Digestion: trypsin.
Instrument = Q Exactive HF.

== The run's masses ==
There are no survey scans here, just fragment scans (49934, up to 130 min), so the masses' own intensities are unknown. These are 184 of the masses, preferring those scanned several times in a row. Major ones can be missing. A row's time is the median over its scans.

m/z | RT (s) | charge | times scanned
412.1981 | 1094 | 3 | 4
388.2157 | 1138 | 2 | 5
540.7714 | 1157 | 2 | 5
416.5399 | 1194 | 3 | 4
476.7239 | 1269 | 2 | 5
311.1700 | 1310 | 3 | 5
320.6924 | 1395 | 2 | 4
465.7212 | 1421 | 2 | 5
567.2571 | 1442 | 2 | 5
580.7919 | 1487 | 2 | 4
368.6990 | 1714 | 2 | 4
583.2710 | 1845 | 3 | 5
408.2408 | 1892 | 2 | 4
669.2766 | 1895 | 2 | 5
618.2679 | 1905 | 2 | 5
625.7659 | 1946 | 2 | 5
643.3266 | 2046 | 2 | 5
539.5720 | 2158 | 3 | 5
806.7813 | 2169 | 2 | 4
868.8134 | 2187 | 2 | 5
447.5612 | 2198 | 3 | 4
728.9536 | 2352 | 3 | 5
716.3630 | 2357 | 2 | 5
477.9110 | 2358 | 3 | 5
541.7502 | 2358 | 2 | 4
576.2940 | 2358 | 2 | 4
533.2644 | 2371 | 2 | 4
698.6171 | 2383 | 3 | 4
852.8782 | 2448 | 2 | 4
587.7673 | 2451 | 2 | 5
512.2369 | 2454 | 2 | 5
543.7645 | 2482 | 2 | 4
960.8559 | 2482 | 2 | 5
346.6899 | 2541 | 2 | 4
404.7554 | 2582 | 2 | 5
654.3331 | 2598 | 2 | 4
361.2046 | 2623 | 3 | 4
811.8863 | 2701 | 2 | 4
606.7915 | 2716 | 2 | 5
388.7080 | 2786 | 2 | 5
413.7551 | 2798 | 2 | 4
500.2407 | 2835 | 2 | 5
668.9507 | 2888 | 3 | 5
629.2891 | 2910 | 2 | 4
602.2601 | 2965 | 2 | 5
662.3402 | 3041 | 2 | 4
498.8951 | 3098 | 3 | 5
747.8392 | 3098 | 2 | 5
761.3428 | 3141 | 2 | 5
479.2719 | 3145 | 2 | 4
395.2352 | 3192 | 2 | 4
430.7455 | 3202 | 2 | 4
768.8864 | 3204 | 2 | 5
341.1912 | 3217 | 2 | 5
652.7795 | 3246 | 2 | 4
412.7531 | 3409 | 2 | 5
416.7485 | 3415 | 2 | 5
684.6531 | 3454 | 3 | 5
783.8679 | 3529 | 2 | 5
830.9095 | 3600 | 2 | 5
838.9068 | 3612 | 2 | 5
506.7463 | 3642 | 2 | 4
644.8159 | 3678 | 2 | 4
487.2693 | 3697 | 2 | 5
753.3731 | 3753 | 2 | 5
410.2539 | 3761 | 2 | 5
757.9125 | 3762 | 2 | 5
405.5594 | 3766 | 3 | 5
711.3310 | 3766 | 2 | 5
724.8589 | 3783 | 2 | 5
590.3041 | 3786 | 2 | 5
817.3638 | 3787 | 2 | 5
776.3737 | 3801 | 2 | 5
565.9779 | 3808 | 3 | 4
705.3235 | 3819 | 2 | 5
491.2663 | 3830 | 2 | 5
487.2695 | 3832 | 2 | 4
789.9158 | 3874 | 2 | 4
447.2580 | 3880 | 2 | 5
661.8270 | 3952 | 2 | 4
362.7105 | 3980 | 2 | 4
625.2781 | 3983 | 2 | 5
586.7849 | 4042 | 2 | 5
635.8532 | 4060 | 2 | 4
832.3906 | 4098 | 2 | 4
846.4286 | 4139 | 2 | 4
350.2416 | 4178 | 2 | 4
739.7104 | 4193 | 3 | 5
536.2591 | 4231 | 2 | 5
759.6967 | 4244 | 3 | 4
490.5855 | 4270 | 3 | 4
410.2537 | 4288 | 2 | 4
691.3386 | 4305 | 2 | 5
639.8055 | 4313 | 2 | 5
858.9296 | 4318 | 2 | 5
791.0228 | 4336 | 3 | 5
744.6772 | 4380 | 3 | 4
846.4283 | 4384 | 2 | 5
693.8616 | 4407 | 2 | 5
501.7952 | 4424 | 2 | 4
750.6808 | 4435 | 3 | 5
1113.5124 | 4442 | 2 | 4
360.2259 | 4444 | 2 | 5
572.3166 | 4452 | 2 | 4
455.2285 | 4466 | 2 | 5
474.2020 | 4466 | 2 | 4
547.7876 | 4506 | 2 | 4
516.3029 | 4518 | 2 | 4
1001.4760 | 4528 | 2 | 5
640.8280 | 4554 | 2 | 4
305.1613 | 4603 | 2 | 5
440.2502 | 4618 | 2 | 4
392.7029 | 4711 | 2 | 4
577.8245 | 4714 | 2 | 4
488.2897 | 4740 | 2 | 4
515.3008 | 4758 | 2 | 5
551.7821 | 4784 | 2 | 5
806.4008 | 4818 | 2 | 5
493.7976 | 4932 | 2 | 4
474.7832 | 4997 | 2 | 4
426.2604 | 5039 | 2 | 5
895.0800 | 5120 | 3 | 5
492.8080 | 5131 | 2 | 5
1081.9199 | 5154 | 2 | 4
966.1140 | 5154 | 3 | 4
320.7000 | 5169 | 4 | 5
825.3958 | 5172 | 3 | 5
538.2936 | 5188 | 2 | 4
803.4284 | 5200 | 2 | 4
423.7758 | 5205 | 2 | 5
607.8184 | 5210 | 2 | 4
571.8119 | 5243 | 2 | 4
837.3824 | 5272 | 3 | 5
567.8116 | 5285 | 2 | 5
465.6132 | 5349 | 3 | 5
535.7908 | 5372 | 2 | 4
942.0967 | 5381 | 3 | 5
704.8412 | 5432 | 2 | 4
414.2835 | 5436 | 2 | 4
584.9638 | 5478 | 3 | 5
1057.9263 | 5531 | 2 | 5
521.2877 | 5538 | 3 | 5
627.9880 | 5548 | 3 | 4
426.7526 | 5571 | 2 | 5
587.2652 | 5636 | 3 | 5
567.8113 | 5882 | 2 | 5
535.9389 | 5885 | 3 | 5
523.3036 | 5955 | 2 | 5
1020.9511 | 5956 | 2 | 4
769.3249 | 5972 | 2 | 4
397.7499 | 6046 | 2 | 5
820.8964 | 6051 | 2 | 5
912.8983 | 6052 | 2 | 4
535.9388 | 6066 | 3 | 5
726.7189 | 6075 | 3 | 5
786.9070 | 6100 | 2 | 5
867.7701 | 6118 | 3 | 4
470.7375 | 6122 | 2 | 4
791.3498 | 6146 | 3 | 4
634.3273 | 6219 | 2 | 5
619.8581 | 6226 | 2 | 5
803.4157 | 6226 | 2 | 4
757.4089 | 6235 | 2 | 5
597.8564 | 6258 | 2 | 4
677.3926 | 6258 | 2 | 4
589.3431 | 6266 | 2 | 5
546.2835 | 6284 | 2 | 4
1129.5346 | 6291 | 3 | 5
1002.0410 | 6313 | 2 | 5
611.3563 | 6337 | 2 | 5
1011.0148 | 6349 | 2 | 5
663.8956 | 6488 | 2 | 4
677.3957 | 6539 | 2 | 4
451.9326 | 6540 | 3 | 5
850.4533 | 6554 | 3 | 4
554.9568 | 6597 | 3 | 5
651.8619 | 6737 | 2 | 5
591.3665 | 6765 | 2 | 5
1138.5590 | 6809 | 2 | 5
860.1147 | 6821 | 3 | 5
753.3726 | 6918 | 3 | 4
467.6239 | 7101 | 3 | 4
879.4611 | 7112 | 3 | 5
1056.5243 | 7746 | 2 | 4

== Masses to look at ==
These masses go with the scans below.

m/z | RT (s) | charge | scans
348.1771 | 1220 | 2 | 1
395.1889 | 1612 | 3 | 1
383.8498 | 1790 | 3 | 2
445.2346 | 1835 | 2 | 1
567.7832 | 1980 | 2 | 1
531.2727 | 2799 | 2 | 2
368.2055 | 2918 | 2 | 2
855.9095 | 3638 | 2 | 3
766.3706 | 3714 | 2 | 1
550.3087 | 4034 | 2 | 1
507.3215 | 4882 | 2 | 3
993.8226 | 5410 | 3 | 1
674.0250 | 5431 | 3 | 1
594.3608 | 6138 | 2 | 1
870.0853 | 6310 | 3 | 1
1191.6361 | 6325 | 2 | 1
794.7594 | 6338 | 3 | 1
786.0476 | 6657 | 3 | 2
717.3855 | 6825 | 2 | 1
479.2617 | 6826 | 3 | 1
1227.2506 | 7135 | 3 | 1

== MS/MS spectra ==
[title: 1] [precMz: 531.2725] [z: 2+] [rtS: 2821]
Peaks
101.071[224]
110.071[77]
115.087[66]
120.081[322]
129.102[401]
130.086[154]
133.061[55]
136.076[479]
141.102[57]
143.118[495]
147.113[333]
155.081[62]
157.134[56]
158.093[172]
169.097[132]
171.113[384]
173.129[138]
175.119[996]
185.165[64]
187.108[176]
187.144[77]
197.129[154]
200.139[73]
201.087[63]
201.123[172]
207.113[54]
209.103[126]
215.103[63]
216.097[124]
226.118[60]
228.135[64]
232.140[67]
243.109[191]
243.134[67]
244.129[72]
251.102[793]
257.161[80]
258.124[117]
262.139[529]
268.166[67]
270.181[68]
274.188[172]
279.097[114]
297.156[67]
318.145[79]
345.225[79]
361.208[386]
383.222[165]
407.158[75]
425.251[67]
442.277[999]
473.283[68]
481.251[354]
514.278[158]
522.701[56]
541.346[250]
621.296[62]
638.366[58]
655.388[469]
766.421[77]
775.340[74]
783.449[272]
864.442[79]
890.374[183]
Assignments:
175.119 y1+ +R
274.188 y2+ +V
345.225 y3+ +A
442.277 y4+ +P
541.346 y5+ +V
655.388 y6+ +N
783.449 y7+ +Q
279.097 b2+ +DY
407.158 b3+ +Q
158.093 y1-NH3+
257.161 y2-NH3+
425.251 y4-NH3+
638.366 y6-NH3+
766.421 y7-NH3+
251.102 a2+
141.102 int. PA-CO
143.118 int. AV-CO
169.097 int. PA
171.113 int. AV
197.129 int. VP
243.109 int. QN
268.166 int. VPA
101.071 Imm-Q
136.076 Imm-Y
Leading candidate: DYQNVPAVR
Reliability: confident

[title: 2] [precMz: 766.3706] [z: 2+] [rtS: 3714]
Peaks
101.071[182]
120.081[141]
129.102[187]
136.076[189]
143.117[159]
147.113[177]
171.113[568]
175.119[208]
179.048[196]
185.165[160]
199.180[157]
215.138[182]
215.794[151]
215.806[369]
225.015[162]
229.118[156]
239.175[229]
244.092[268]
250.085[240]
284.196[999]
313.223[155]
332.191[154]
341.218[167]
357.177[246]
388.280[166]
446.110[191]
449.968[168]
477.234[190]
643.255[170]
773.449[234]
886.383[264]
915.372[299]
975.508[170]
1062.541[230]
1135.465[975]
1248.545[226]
Assignments:
179.048 y1+ +C[+57.0215]
250.085 y2+ +A
643.255 y6+
915.372 y9+ +GSQ
1135.465 y11+ +GY
1248.545 y12+ +I
171.113 b2+ +VA
284.196 b3+ +I
143.117 a2+
101.071 Imm-Q
136.076 Imm-Y
Leading candidate: VAIIGYGSQGHAQAC[+57.0215]
Reliability: confident

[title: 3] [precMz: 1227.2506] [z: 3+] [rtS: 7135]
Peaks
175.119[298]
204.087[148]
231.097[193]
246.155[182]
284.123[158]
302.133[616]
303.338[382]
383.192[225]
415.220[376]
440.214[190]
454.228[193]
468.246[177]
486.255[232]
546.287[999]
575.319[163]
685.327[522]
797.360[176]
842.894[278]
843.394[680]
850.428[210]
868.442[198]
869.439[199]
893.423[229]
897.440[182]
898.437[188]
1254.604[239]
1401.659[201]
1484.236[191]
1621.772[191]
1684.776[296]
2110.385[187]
Assignments:
175.119 y1+ +R
246.155 y2+ +A
685.327 y5+ +FYE
898.437 y7+ +NV
1254.604 y10+ +QID
1401.659 y11+ +M[+15.9949]
1684.776 y13+ +PW
842.894 y13++
893.423 y14++ +T
231.097 b2+ +TE
302.133 b3+ +A
415.220 b4+ +L
486.255 b5+ +A
868.442 b9+
284.123 b3-H2O+
468.246 b5-H2O+
850.428 b9-H2O+
383.192 int. PGEV
440.214 int. PQVD
454.228 int. EVPQ
843.394 y13++ isotope
869.439 b9+ isotope
Leading candidate: TEALAPGEVPQVDEEVVETPWM[+15.9949]QIDNVFYEAR as its M+2 isotope
Reliability: probable

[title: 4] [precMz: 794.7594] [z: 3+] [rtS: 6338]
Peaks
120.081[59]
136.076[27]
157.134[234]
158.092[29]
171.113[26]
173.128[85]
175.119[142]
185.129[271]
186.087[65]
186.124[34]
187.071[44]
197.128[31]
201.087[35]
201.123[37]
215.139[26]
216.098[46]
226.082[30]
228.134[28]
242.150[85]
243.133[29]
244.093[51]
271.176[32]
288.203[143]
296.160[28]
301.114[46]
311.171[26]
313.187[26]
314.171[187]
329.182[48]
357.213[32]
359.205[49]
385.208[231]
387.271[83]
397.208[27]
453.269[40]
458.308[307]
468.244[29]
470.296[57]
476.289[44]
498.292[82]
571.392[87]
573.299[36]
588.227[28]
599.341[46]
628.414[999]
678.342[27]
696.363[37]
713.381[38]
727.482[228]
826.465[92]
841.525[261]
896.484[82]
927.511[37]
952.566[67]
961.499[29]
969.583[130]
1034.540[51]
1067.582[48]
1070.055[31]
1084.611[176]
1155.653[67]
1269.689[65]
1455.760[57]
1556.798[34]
Assignments: nothing assigned
Leading candidate: no confident match

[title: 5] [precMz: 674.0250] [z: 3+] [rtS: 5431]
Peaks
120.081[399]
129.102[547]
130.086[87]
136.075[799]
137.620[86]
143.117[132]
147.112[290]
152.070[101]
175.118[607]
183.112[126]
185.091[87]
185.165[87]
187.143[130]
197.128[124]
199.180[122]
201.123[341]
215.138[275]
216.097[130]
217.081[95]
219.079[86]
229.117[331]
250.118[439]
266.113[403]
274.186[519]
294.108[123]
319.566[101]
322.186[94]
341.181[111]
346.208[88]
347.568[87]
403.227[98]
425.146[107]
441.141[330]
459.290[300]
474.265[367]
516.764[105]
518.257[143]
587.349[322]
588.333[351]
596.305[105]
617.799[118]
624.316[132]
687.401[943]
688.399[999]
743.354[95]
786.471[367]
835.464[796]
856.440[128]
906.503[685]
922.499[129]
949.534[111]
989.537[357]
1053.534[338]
Assignments:
147.112 y1+ +K
346.208 y3+ +QA
459.290 y4+ +I
588.333 y5+ +E
687.401 y6+ +V
786.471 y7+ +V
949.534 y8+ +Y
229.117 b2+ +EV
743.354 b6+
856.440 b7+ +L
617.799 b10++ +TNY
129.102 y1-H2O+
130.086 y1-NH3+
596.305 b5-H2O+
201.123 a2+
136.075 Imm-Y
Leading candidate: EVKQEELTNYVVEIQAK
Reliability: confident

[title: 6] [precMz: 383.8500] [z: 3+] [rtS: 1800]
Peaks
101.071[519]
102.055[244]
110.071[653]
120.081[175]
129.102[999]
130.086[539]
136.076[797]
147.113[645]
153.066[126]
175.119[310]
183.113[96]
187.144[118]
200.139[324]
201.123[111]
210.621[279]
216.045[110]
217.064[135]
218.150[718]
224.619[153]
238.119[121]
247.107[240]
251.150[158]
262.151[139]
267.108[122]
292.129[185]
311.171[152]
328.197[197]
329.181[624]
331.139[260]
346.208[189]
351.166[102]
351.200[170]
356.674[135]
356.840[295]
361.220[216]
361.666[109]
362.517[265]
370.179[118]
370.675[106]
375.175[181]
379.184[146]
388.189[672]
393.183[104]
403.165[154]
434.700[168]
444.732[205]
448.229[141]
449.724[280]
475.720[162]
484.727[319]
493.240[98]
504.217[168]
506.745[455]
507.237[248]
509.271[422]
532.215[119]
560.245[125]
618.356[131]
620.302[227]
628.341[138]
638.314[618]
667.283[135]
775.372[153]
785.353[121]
Assignments:
147.113 y1+ +K
218.150 y2+ +A
346.208 y3+ +Q
509.271 y4+ +Y
638.314 y5+ +E
775.372 y6+ +H
388.189 y6++
444.732 y7++ +L
129.102 y1-H2O+
130.086 y1-NH3+
200.139 y2-H2O+
201.123 y2-NH3+
328.197 y3-H2O+
329.181 y3-NH3+
620.302 y5-H2O+
379.184 y6-H2O++
493.240 y8-NH3++
311.171 b3-CH4SO+
448.229 b4-CH4SO+
362.517 prec-CH4SO+++
251.150 int. LH
267.108 int. HE
292.129 int. YQ
101.071 Imm-Q
102.055 Imm-E
110.071 Imm-H
136.076 Imm-Y
Leading candidate: M[+15.9949]NLHEYQAK
Reliability: confident

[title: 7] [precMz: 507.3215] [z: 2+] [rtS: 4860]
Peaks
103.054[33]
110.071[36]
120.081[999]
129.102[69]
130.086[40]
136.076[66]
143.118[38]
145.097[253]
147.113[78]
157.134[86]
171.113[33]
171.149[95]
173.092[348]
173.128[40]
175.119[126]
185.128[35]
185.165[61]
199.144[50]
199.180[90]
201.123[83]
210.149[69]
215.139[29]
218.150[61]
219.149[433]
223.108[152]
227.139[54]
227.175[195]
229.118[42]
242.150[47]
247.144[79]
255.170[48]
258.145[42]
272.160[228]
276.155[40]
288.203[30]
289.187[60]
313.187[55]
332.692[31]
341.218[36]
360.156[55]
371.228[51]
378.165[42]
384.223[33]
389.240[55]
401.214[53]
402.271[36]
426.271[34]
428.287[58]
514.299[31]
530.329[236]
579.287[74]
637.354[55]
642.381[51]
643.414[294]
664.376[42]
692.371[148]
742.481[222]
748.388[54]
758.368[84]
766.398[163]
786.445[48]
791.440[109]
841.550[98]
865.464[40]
Assignments:
147.113 y1+ +K
218.150 y2+ +A
289.187 y3+ +A
402.271 y4+ +L
530.329 y6+ +GA
643.414 y7+ +L
742.481 y8+ +V
841.550 y9+ +V
173.092 b2+ +TA
272.160 b3+ +V
371.228 b4+ +V
129.102 y1-H2O+
130.086 y1-NH3+
201.123 y2-NH3+
145.097 a2+
242.150 int. LGA
313.187 int. GALA
341.218 int. VLGA
Leading candidate: TAVVLGALAAK
Reliability: confident

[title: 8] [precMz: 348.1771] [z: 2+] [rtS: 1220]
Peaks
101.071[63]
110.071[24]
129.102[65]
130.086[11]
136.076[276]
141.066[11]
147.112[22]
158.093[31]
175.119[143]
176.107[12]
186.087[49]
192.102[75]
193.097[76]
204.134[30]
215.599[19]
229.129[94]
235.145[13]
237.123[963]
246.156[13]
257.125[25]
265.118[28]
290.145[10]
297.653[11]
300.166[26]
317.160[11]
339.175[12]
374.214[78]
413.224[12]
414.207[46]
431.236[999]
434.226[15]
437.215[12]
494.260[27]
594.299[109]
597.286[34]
Assignments:
175.119 y1+ +R
246.156 y2+ +A
374.214 y4+ +GA
431.236 y5+ +G
594.299 y6+ +Y
297.653 y6++
265.118 b2+ +TY
158.093 y1-NH3+
229.129 y2-NH3+
300.166 y3-NH3+
414.207 y5-NH3+
237.123 a2+
339.175 prec-H2O++
186.087 int. GGA
257.125 int. GGAA
136.076 Imm-Y
Leading candidate: TYGGAAR
Reliability: confident

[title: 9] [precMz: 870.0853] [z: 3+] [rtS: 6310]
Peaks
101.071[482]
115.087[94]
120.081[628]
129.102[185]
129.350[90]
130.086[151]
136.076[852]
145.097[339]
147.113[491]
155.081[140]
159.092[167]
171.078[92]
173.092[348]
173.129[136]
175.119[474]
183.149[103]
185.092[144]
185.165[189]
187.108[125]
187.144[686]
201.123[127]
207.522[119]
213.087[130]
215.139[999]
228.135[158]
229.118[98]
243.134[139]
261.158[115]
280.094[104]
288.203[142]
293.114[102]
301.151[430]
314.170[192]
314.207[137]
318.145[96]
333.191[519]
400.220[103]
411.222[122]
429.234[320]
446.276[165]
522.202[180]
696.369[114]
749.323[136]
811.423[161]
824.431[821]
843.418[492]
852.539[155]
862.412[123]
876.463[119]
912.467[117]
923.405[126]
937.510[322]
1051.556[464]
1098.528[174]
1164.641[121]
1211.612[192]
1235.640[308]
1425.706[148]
Assignments:
147.113 y1+ +K
333.191 y2+ +W
446.276 y3+ +L
696.369 y5+ +SY
824.431 y7+ +GA
937.510 y8+ +L
1051.556 y9+ +N
1164.641 y10+ +L
843.418 y15++
173.092 b2+ +TA
301.151 b3+ +Q
923.405 b8+
129.102 y1-H2O+
130.086 y1-NH3+
811.423 y15-CH4SO++
155.081 b2-H2O+
145.097 a2+
228.135 int. LN
293.114 int. YE
318.145 int. PGY
522.202 int. PGYGM[+15.9949]
101.071 Imm-Q
136.076 Imm-Y
159.092 Imm-W
Leading candidate: TAQYETQTPGYGM[+15.9949]LNLGASYLWK
Reliability: confident

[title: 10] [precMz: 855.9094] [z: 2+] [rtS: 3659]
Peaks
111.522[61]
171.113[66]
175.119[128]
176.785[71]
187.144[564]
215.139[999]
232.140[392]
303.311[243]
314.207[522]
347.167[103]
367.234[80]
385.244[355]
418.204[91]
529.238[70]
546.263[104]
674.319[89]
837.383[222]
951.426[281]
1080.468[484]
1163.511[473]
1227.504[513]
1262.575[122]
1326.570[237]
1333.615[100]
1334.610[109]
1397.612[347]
Assignments:
175.119 y1+ +R
232.140 y2+ +G
347.167 y3+ +D
418.204 y4+ +A
546.263 y5+ +Q
674.319 y6+ +Q
837.383 y7+ +Y
951.426 y8+ +N
1080.468 y9+ +E
1227.504 y10+ +M[+15.9949]
1326.570 y11+ +V
1397.612 y12+ +A
215.139 b2+ +TL
314.207 b3+ +V
385.244 b4+ +A
529.238 y5-NH3+
1163.511 y10-CH4SO+
1262.575 y11-CH4SO+
1333.615 y12-CH4SO+
367.234 b4-H2O+
187.144 a2+
171.113 int. VA
1334.610 y12-CH4SO+ isotope
Leading candidate: TLVAVM[+15.9949]ENYQQADGR
Reliability: confident

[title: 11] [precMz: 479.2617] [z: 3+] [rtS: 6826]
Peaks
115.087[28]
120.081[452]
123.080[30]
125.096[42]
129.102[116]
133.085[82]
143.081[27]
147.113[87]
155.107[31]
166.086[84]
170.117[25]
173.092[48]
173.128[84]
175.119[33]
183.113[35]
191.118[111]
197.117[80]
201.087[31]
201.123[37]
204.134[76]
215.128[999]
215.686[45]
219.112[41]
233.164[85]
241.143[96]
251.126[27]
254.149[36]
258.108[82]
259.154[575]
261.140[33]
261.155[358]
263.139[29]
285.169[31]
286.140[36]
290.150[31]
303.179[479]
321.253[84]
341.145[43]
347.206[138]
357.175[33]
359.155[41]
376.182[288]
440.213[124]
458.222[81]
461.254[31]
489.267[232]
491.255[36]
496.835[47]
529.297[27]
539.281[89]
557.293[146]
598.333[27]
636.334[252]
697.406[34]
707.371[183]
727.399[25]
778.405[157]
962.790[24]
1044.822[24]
Assignments:
147.113 y1+ +K
204.134 y2+ +G
261.155 y3+ +G
376.182 y4+ +D
489.267 y5+ +I
636.334 y6+ +F
707.371 y7+ +A
778.405 y8+ +A
201.123 b2+ +VT
458.222 b5+ +AEG
557.293 b6+ +V
727.399 b8+ +VA
129.102 y1-H2O+
359.155 y4-NH3+
183.113 b2-H2O+
254.149 b3-H2O+
440.213 b5-H2O+
539.281 b6-H2O+
173.128 a2+
529.297 a6+
115.087 int. AA-CO
143.081 int. AA
173.092 int. TA
191.118 int. AF-CO
201.087 int. AE
219.112 int. AF
258.108 int. AEG
286.140 int. EGV
290.150 int. AAF
357.175 int. AEGV
120.081 Imm-F
Leading candidate: VTAEGVVAAFIDGGK as its M+2 isotope
Reliability: confident

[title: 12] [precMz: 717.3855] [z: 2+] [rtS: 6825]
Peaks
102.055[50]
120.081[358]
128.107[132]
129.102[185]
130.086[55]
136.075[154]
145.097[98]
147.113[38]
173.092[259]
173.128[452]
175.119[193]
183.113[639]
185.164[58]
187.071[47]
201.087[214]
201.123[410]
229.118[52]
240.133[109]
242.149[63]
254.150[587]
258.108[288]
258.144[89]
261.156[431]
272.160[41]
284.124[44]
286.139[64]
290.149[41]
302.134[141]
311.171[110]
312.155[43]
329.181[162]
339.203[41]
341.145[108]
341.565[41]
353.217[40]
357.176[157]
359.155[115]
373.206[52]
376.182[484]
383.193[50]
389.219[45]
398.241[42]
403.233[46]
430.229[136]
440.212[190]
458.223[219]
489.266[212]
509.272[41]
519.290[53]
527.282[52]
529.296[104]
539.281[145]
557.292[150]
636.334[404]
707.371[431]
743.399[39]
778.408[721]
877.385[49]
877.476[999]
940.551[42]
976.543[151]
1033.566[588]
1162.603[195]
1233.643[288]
Assignments:
147.113 y1+ +K
261.156 y3+ +GG
376.182 y4+ +D
489.266 y5+ +I
636.334 y6+ +F
707.371 y7+ +A
778.408 y8+ +A
877.476 y9+ +V
976.543 y10+ +V
1033.566 y11+ +G
1162.603 y12+ +E
1233.643 y13+ +A
201.123 b2+ +VT
272.160 b3+ +A
458.223 b5+ +EG
557.292 b6+ +V
129.102 y1-H2O+
130.086 y1-NH3+
359.155 y4-NH3+
183.113 b2-H2O+
254.150 b3-H2O+
383.193 b4-H2O+
440.212 b5-H2O+
539.281 b6-H2O+
173.128 a2+
430.229 a5+
529.296 a6+
145.097 int. TA-CO
173.092 int. TA
187.071 int. EG
201.087 int. AE
229.118 int. ID
242.149 int. VAA
258.108 int. AEG
284.124 int. TAE-H2O
286.139 int. EGV
290.149 int. AAF
302.134 int. TAE
357.176 int. AEGV
389.219 int. VAAF
403.233 int. AAFI
102.055 Imm-E
120.081 Imm-F
Leading candidate: VTAEGVVAAFIDGGK
Reliability: confident

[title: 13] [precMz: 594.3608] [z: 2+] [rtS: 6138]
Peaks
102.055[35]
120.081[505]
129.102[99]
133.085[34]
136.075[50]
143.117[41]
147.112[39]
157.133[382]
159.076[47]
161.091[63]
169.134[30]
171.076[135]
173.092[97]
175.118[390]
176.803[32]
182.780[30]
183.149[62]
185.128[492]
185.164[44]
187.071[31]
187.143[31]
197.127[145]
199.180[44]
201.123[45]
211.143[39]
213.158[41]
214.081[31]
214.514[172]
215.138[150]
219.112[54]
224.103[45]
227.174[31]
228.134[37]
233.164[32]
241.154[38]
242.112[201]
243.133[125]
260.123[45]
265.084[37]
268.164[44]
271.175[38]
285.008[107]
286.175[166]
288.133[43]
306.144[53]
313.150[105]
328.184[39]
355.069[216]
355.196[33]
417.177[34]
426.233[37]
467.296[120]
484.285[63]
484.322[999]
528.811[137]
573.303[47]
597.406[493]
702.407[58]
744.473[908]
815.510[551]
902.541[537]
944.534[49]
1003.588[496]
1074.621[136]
Assignments:
175.118 y1+ +R
484.322 y4+ +PVI
597.406 y5+ +L
744.473 y6+ +F
815.510 y7+ +A
902.541 y8+ +S
1003.588 y9+ +T
1074.621 y10+ +A
185.128 b2+ +LA
286.175 b3+ +T
271.175 y2-NH3+
467.296 y4-NH3+
528.811 y10-H2O++
268.164 b3-H2O+
355.196 b4-H2O+
426.233 b5-H2O+
573.303 b6-H2O+
157.133 a2+
159.076 int. SA
169.134 int. PV-CO
173.092 int. AT
183.149 int. LP-CO
185.164 int. VI-CO
197.127 int. PV
211.143 int. LP
213.158 int. VI
219.112 int. AF
242.112 int. ATS-H2O
260.123 int. ATS
288.133 int. SAF-H2O
306.144 int. SAF
120.081 Imm-F
Leading candidate: LATSAFLPVIR
Reliability: confident

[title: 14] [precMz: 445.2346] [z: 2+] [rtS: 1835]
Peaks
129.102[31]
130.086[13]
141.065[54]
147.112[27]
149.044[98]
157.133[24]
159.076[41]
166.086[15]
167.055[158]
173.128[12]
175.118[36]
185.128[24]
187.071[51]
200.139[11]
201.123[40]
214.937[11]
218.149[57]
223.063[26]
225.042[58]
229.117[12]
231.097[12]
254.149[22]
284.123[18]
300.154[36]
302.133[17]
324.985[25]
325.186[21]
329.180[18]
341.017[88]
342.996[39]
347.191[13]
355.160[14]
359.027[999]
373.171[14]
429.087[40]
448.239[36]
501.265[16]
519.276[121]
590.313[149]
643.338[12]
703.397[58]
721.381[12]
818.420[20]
Assignments:
147.112 y1+ +K
218.149 y2+ +A
347.191 y3+ +E
448.239 y4+ +T
519.276 y5+ +A
590.313 y6+ +A
703.397 y7+ +L
818.420 y8+ +D
187.071 b2+ +AD
300.154 b3+ +L
129.102 y1-H2O+
130.086 y1-NH3+
200.139 y2-H2O+
201.123 y2-NH3+
329.180 y3-H2O+
501.265 y5-H2O+
159.076 a2+
284.123 int. ATE-H2O
302.133 int. ATE
373.171 int. AATE
Leading candidate: ADLAATEAK
Reliability: confident

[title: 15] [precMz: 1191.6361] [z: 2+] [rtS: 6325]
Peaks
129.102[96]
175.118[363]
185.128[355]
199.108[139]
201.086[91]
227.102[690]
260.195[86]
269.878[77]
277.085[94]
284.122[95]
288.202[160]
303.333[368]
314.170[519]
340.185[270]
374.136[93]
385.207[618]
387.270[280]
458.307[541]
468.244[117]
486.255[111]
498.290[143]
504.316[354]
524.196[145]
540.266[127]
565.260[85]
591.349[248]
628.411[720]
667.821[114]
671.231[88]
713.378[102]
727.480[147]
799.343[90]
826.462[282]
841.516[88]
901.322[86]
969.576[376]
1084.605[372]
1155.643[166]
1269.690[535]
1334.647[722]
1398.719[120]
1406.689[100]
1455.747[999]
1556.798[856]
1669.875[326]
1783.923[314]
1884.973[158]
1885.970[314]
Assignments: nothing assigned
Leading candidate: no peptide assigned

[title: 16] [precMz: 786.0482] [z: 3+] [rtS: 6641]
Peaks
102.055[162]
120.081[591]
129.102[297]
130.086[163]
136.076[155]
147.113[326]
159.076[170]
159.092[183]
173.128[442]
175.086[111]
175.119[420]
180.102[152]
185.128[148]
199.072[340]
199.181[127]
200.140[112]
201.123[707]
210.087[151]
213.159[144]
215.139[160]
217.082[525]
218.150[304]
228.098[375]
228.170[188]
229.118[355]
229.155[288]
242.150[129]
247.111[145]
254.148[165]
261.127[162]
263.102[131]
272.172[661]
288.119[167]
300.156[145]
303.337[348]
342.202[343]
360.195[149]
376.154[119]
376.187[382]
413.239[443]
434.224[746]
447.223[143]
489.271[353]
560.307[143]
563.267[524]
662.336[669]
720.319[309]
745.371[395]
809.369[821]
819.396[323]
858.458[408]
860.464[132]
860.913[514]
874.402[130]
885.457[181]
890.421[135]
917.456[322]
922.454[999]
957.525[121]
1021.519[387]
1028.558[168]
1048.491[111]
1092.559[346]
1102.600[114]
Assignments:
147.113 y1+ +K
218.150 y2+ +A
434.224 y4+ +SE
563.267 y5+ +E
662.336 y6+ +V
809.369 y7+ +M[+15.9949]
922.454 y8+ +L
1021.519 y9+ +V
1092.559 y10+ +A
159.076 b2+ +AS
720.319 b7+
819.396 b8+ +V
890.421 b9+ +A
1048.491 b11+ +GT
129.102 y1-H2O+
130.086 y1-NH3+
200.140 y2-H2O+
201.123 y2-NH3+
745.371 y7-CH4SO+
858.458 y8-CH4SO+
957.525 y9-CH4SO+
1028.558 y10-CH4SO+
228.098 b3-H2O+
288.119 int. SEA
300.156 int. EAV
360.195 int. VLM[+15.9949]
376.154 int. LDM[+15.9949]
413.239 int. EAVL
102.055 Imm-E
Leading candidate: ASSLDM[+15.9949]VVAGTSEAVLM[+15.9949]VESEAK
Reliability: confident

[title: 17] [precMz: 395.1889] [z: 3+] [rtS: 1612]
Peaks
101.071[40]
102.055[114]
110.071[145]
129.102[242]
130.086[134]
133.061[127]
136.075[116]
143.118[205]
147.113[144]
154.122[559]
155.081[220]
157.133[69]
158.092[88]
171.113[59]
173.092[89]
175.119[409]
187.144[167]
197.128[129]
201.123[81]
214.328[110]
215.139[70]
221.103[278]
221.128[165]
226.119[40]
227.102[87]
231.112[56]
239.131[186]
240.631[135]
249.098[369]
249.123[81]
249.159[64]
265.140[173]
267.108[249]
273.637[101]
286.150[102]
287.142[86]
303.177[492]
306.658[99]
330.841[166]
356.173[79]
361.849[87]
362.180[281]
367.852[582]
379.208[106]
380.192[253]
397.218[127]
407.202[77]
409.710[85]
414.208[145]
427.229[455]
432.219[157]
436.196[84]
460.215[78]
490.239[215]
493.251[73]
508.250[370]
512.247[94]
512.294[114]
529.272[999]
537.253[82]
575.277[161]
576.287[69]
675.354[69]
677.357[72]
Assignments:
175.119 y1+ +R
303.177 y2+ +Q
432.219 y3+ +E
529.272 y4+ +P
265.140 y4++
267.108 b2+ +EH
380.192 b3+ +L
508.250 b4+ +Q
158.092 y1-NH3+
286.150 y2-NH3+
414.208 y3-H2O+
512.247 y4-NH3+
249.098 b2-H2O+
362.180 b3-H2O+
490.239 b4-H2O+
102.055 a1+
227.102 int. PE
379.208 int. HLQ
101.071 Imm-Q
110.071 Imm-H
Leading candidate: EHLQM[+15.9949]PEQR
Reliability: confident

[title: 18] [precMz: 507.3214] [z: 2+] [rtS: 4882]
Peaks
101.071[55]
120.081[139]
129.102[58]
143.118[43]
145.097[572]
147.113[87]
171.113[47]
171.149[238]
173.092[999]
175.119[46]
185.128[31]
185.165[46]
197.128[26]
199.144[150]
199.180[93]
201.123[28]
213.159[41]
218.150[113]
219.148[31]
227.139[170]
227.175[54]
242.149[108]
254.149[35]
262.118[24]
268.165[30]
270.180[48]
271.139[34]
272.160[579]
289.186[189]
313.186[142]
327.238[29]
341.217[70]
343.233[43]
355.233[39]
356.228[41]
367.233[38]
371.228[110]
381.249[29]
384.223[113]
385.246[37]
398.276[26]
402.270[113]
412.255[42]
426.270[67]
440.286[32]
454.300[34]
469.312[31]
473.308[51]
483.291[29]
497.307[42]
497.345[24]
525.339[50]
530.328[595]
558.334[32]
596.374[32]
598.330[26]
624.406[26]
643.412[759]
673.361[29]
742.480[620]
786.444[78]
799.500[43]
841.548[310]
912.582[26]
The same precursor as scan 7 and at about the same time. Shared peaks include scan 7's y1+, y2+, y3+, y4+, y6+, y7+, y8+ and y9+.
Assignments:
147.113 y1+ +K
218.150 y2+ +A
289.186 y3+ +A
402.270 y4+ +L
473.308 y5+ +A
530.328 y6+ +G
643.412 y7+ +L
742.480 y8+ +V
841.548 y9+ +V
912.582 y10+ +A
173.092 b2+ +TA
272.160 b3+ +V
371.228 b4+ +V
129.102 y1-H2O+
201.123 y2-NH3+
385.246 y4-NH3+
254.149 b3-H2O+
145.097 a2+
343.233 a4+
143.118 int. AV-CO
171.113 int. AV
171.149 int. VV-CO
185.128 int. AL
185.165 int. VL-CO
199.144 int. VV
213.159 int. VL
242.149 int. LGA
270.180 int. AVV
313.186 int. GALA
341.217 int. VLGA
355.233 int. LGAL
Leading candidate: TAVVLGALAAK
Reliability: confident

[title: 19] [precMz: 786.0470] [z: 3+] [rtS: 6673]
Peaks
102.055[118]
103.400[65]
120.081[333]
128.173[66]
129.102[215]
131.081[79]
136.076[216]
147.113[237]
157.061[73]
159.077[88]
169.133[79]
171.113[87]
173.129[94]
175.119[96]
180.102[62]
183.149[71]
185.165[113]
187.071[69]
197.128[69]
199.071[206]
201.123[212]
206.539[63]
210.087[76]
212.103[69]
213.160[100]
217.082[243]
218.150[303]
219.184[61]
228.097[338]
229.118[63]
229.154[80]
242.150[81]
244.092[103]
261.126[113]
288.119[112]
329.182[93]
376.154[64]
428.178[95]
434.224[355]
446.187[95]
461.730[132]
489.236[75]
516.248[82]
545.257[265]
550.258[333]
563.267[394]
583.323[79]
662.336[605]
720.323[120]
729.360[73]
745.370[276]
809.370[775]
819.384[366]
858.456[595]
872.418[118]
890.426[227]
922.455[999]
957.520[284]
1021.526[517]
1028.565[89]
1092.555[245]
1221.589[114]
Same precursor as scan 16. Shared peaks include that scan's y2+, y4+, y5+, y6+, y7+, y8+, y9+ and y10+.
Assignments:
147.113 y1+ +K
218.150 y2+ +A
434.224 y4+ +SE
563.267 y5+ +E
662.336 y6+ +V
809.370 y7+ +M[+15.9949]
922.455 y8+ +L
461.730 y8++
1021.526 y9+ +V
1092.555 y10+ +A
1221.589 y11+ +E
159.077 b2+ +AS
720.323 b7+
819.384 b8+ +V
890.426 b9+ +A
129.102 y1-H2O+
201.123 y2-NH3+
329.182 y3-H2O+
545.257 y5-H2O+
745.370 y7-CH4SO+
858.456 y8-CH4SO+
957.520 y9-CH4SO+
1028.565 y10-CH4SO+
228.097 b3-H2O+
872.418 b9-H2O+
131.081 a2+
171.113 int. VA
185.165 int. VL-CO
199.071 int. SE-H2O
213.160 int. VL
217.082 int. SE
229.118 int. LD
261.126 int. LM[+15.9949]
288.119 int. SEA
376.154 int. LDM[+15.9949]
489.236 int. LM[+15.9949]VE
102.055 Imm-E
Leading candidate: ASSLDM[+15.9949]VVAGTSEAVLM[+15.9949]VESEAK
Reliability: confident

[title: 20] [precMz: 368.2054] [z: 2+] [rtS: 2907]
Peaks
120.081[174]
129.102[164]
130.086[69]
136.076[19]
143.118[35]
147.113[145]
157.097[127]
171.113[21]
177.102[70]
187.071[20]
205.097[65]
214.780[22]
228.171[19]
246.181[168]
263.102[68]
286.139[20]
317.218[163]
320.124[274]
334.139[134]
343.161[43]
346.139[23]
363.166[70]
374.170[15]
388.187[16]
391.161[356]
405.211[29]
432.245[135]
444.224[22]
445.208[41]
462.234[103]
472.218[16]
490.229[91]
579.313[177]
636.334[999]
Assignments:
147.113 y1+ +K
246.181 y2+ +V
317.218 y3+ +A
432.245 y4+ +D
579.313 y5+ +F
636.334 y6+ +G
157.097 b2+ +VG
490.229 b5+ +FDA
130.086 y1-NH3+
228.171 y2-H2O+
472.218 b5-H2O+
129.102 a2+
462.234 a5+
143.118 int. AV-CO
171.113 int. AV
177.102 int. GF-CO
187.071 int. DA
205.097 int. GF
263.102 int. FD
286.139 int. DAV
320.124 int. GFD
334.139 int. FDA
391.161 int. GFDA
120.081 Imm-F
Leading candidate: VGFDAVK
Reliability: confident

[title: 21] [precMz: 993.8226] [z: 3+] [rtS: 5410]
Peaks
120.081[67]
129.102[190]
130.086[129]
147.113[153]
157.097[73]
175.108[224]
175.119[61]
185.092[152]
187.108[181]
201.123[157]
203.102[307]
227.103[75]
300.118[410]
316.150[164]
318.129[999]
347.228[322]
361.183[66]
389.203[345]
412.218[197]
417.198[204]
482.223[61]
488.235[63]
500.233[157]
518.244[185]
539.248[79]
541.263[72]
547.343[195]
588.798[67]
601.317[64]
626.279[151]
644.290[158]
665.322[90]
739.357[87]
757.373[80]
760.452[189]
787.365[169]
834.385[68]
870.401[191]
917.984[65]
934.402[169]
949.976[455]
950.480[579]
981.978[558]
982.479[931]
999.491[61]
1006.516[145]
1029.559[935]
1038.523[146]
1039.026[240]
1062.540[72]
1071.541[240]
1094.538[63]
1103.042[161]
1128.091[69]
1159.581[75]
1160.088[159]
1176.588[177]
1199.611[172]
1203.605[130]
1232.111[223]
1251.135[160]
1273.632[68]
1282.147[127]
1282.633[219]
Assignments:
147.113 y1+ +K
347.228 y3+ +TV
547.343 y5+ +SI
760.452 y7+ +NV
1029.559 y10+ +PGD
1176.588 y11+ +M[+15.9949]
588.798 y11++
981.978 y18++
1038.523 y19++ +L
1103.042 y20++ +E
1159.581 y21++ +I
1282.147 y24++ +TGS
203.102 b2+ +TT
318.129 b3+ +D
417.198 b4+ +V
518.244 b5+ +T
129.102 y1-H2O+
130.086 y1-NH3+
949.976 y18-CH4SO++
1006.516 y19-CH4SO++
1094.538 y20-NH3++
1273.632 y24-NH3++
185.092 b2-H2O+
300.118 b3-H2O+
500.233 b5-H2O+
644.290 b7-H2O+
757.373 b8-H2O+
999.491 b10-H2O+
175.108 a2+
389.203 a4+
187.108 int. VS
201.123 int. VT
227.103 int. PE
316.150 int. TDV
412.218 int. PEGK
541.263 int. PEGKE
950.480 y18-CH4SO++ isotope
982.479 y18++ isotope
1039.026 y19++ isotope
1160.088 y21++ isotope
Leading candidate: TTDVTGSIELPEGKEM[+15.9949]VM[+15.9949]PGDNVSITVK
Reliability: confident

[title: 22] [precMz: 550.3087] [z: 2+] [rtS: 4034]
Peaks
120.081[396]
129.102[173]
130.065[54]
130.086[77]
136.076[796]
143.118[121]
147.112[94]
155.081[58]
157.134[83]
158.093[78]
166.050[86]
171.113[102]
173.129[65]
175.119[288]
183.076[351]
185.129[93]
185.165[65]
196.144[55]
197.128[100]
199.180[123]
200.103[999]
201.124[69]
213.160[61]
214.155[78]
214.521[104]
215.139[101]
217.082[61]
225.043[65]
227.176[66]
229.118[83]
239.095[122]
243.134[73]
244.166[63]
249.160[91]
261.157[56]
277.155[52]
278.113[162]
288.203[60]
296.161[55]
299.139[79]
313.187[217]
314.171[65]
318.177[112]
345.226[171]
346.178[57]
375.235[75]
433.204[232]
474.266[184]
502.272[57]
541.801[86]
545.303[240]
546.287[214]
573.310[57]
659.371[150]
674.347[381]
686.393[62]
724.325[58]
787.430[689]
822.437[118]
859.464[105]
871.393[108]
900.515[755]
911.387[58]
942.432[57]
Assignments:
175.119 y1+ +R
288.203 y2+ +L
345.226 y3+ +G
474.266 y4+ +E
545.303 y5+ +A
674.347 y6+ +E
787.430 y7+ +L
900.515 y8+ +I
200.103 b2+ +AQ
313.187 b3+ +I
158.093 y1-NH3+
183.076 b2-NH3+
296.161 b3-NH3+
143.118 int. GL-CO
171.113 int. GL
199.180 int. IL-CO
215.139 int. LE-CO
227.176 int. IL
243.134 int. LE
314.171 int. LEA
Leading candidate: AQILEAEGLR
Reliability: confident

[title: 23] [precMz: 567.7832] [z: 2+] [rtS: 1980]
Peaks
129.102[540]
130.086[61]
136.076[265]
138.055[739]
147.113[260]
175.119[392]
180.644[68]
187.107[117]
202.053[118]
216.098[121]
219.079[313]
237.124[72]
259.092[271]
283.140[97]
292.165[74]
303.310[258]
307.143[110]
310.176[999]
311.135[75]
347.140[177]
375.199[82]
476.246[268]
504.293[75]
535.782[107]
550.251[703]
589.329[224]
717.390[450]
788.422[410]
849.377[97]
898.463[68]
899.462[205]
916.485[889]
Assignments:
175.119 y1+ +R
375.199 y3+ +AE
476.246 y4+ +T
589.329 y5+ +I
717.390 y6+ +Q
788.422 y7+ +A
916.485 y8+ +Q
219.079 b2+ +SM
347.140 b3+ +Q
899.462 y8-NH3+
Leading candidate: SMQAQITAER
Reliability: likely
Other possibilities: AM[+15.9949]QAQITAER (unlikely)
More than one peptide fits the precursor and some of the fragments.

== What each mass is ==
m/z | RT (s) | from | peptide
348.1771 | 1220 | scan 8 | TYGGAAR
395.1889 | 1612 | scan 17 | EHLQM[+15.9949]PEQR
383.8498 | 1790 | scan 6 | M[+15.9949]NLHEYQAK
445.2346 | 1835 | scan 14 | ADLAATEAK
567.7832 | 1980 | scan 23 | SMQAQITAER (uncertain)
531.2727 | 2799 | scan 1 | DYQNVPAVR
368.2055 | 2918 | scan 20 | VGFDAVK
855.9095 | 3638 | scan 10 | TLVAVM[+15.9949]ENYQQADGR
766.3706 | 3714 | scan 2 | VAIIGYGSQGHAQAC[+57.0215]
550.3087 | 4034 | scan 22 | AQILEAEGLR
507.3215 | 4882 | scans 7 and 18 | TAVVLGALAAK
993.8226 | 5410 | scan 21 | TTDVTGSIELPEGKEM[+15.9949]VM[+15.9949]PGDNVSITVK
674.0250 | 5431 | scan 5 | EVKQEELTNYVVEIQAK
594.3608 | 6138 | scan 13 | LATSAFLPVIR
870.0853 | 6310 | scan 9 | TAQYETQTPGYGM[+15.9949]LNLGASYLWK
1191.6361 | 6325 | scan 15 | unknown
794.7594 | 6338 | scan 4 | unknown
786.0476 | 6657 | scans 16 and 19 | ASSLDM[+15.9949]VVAGTSEAVLM[+15.9949]VESEAK
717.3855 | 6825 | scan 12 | VTAEGVVAAFIDGGK
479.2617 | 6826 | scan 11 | VTAEGVVAAFIDGGK as its M+2 isotope
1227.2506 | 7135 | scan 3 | TEALAPGEVPQVDEEVVETPWM[+15.9949]QIDNVFYEAR as its M+2 isotope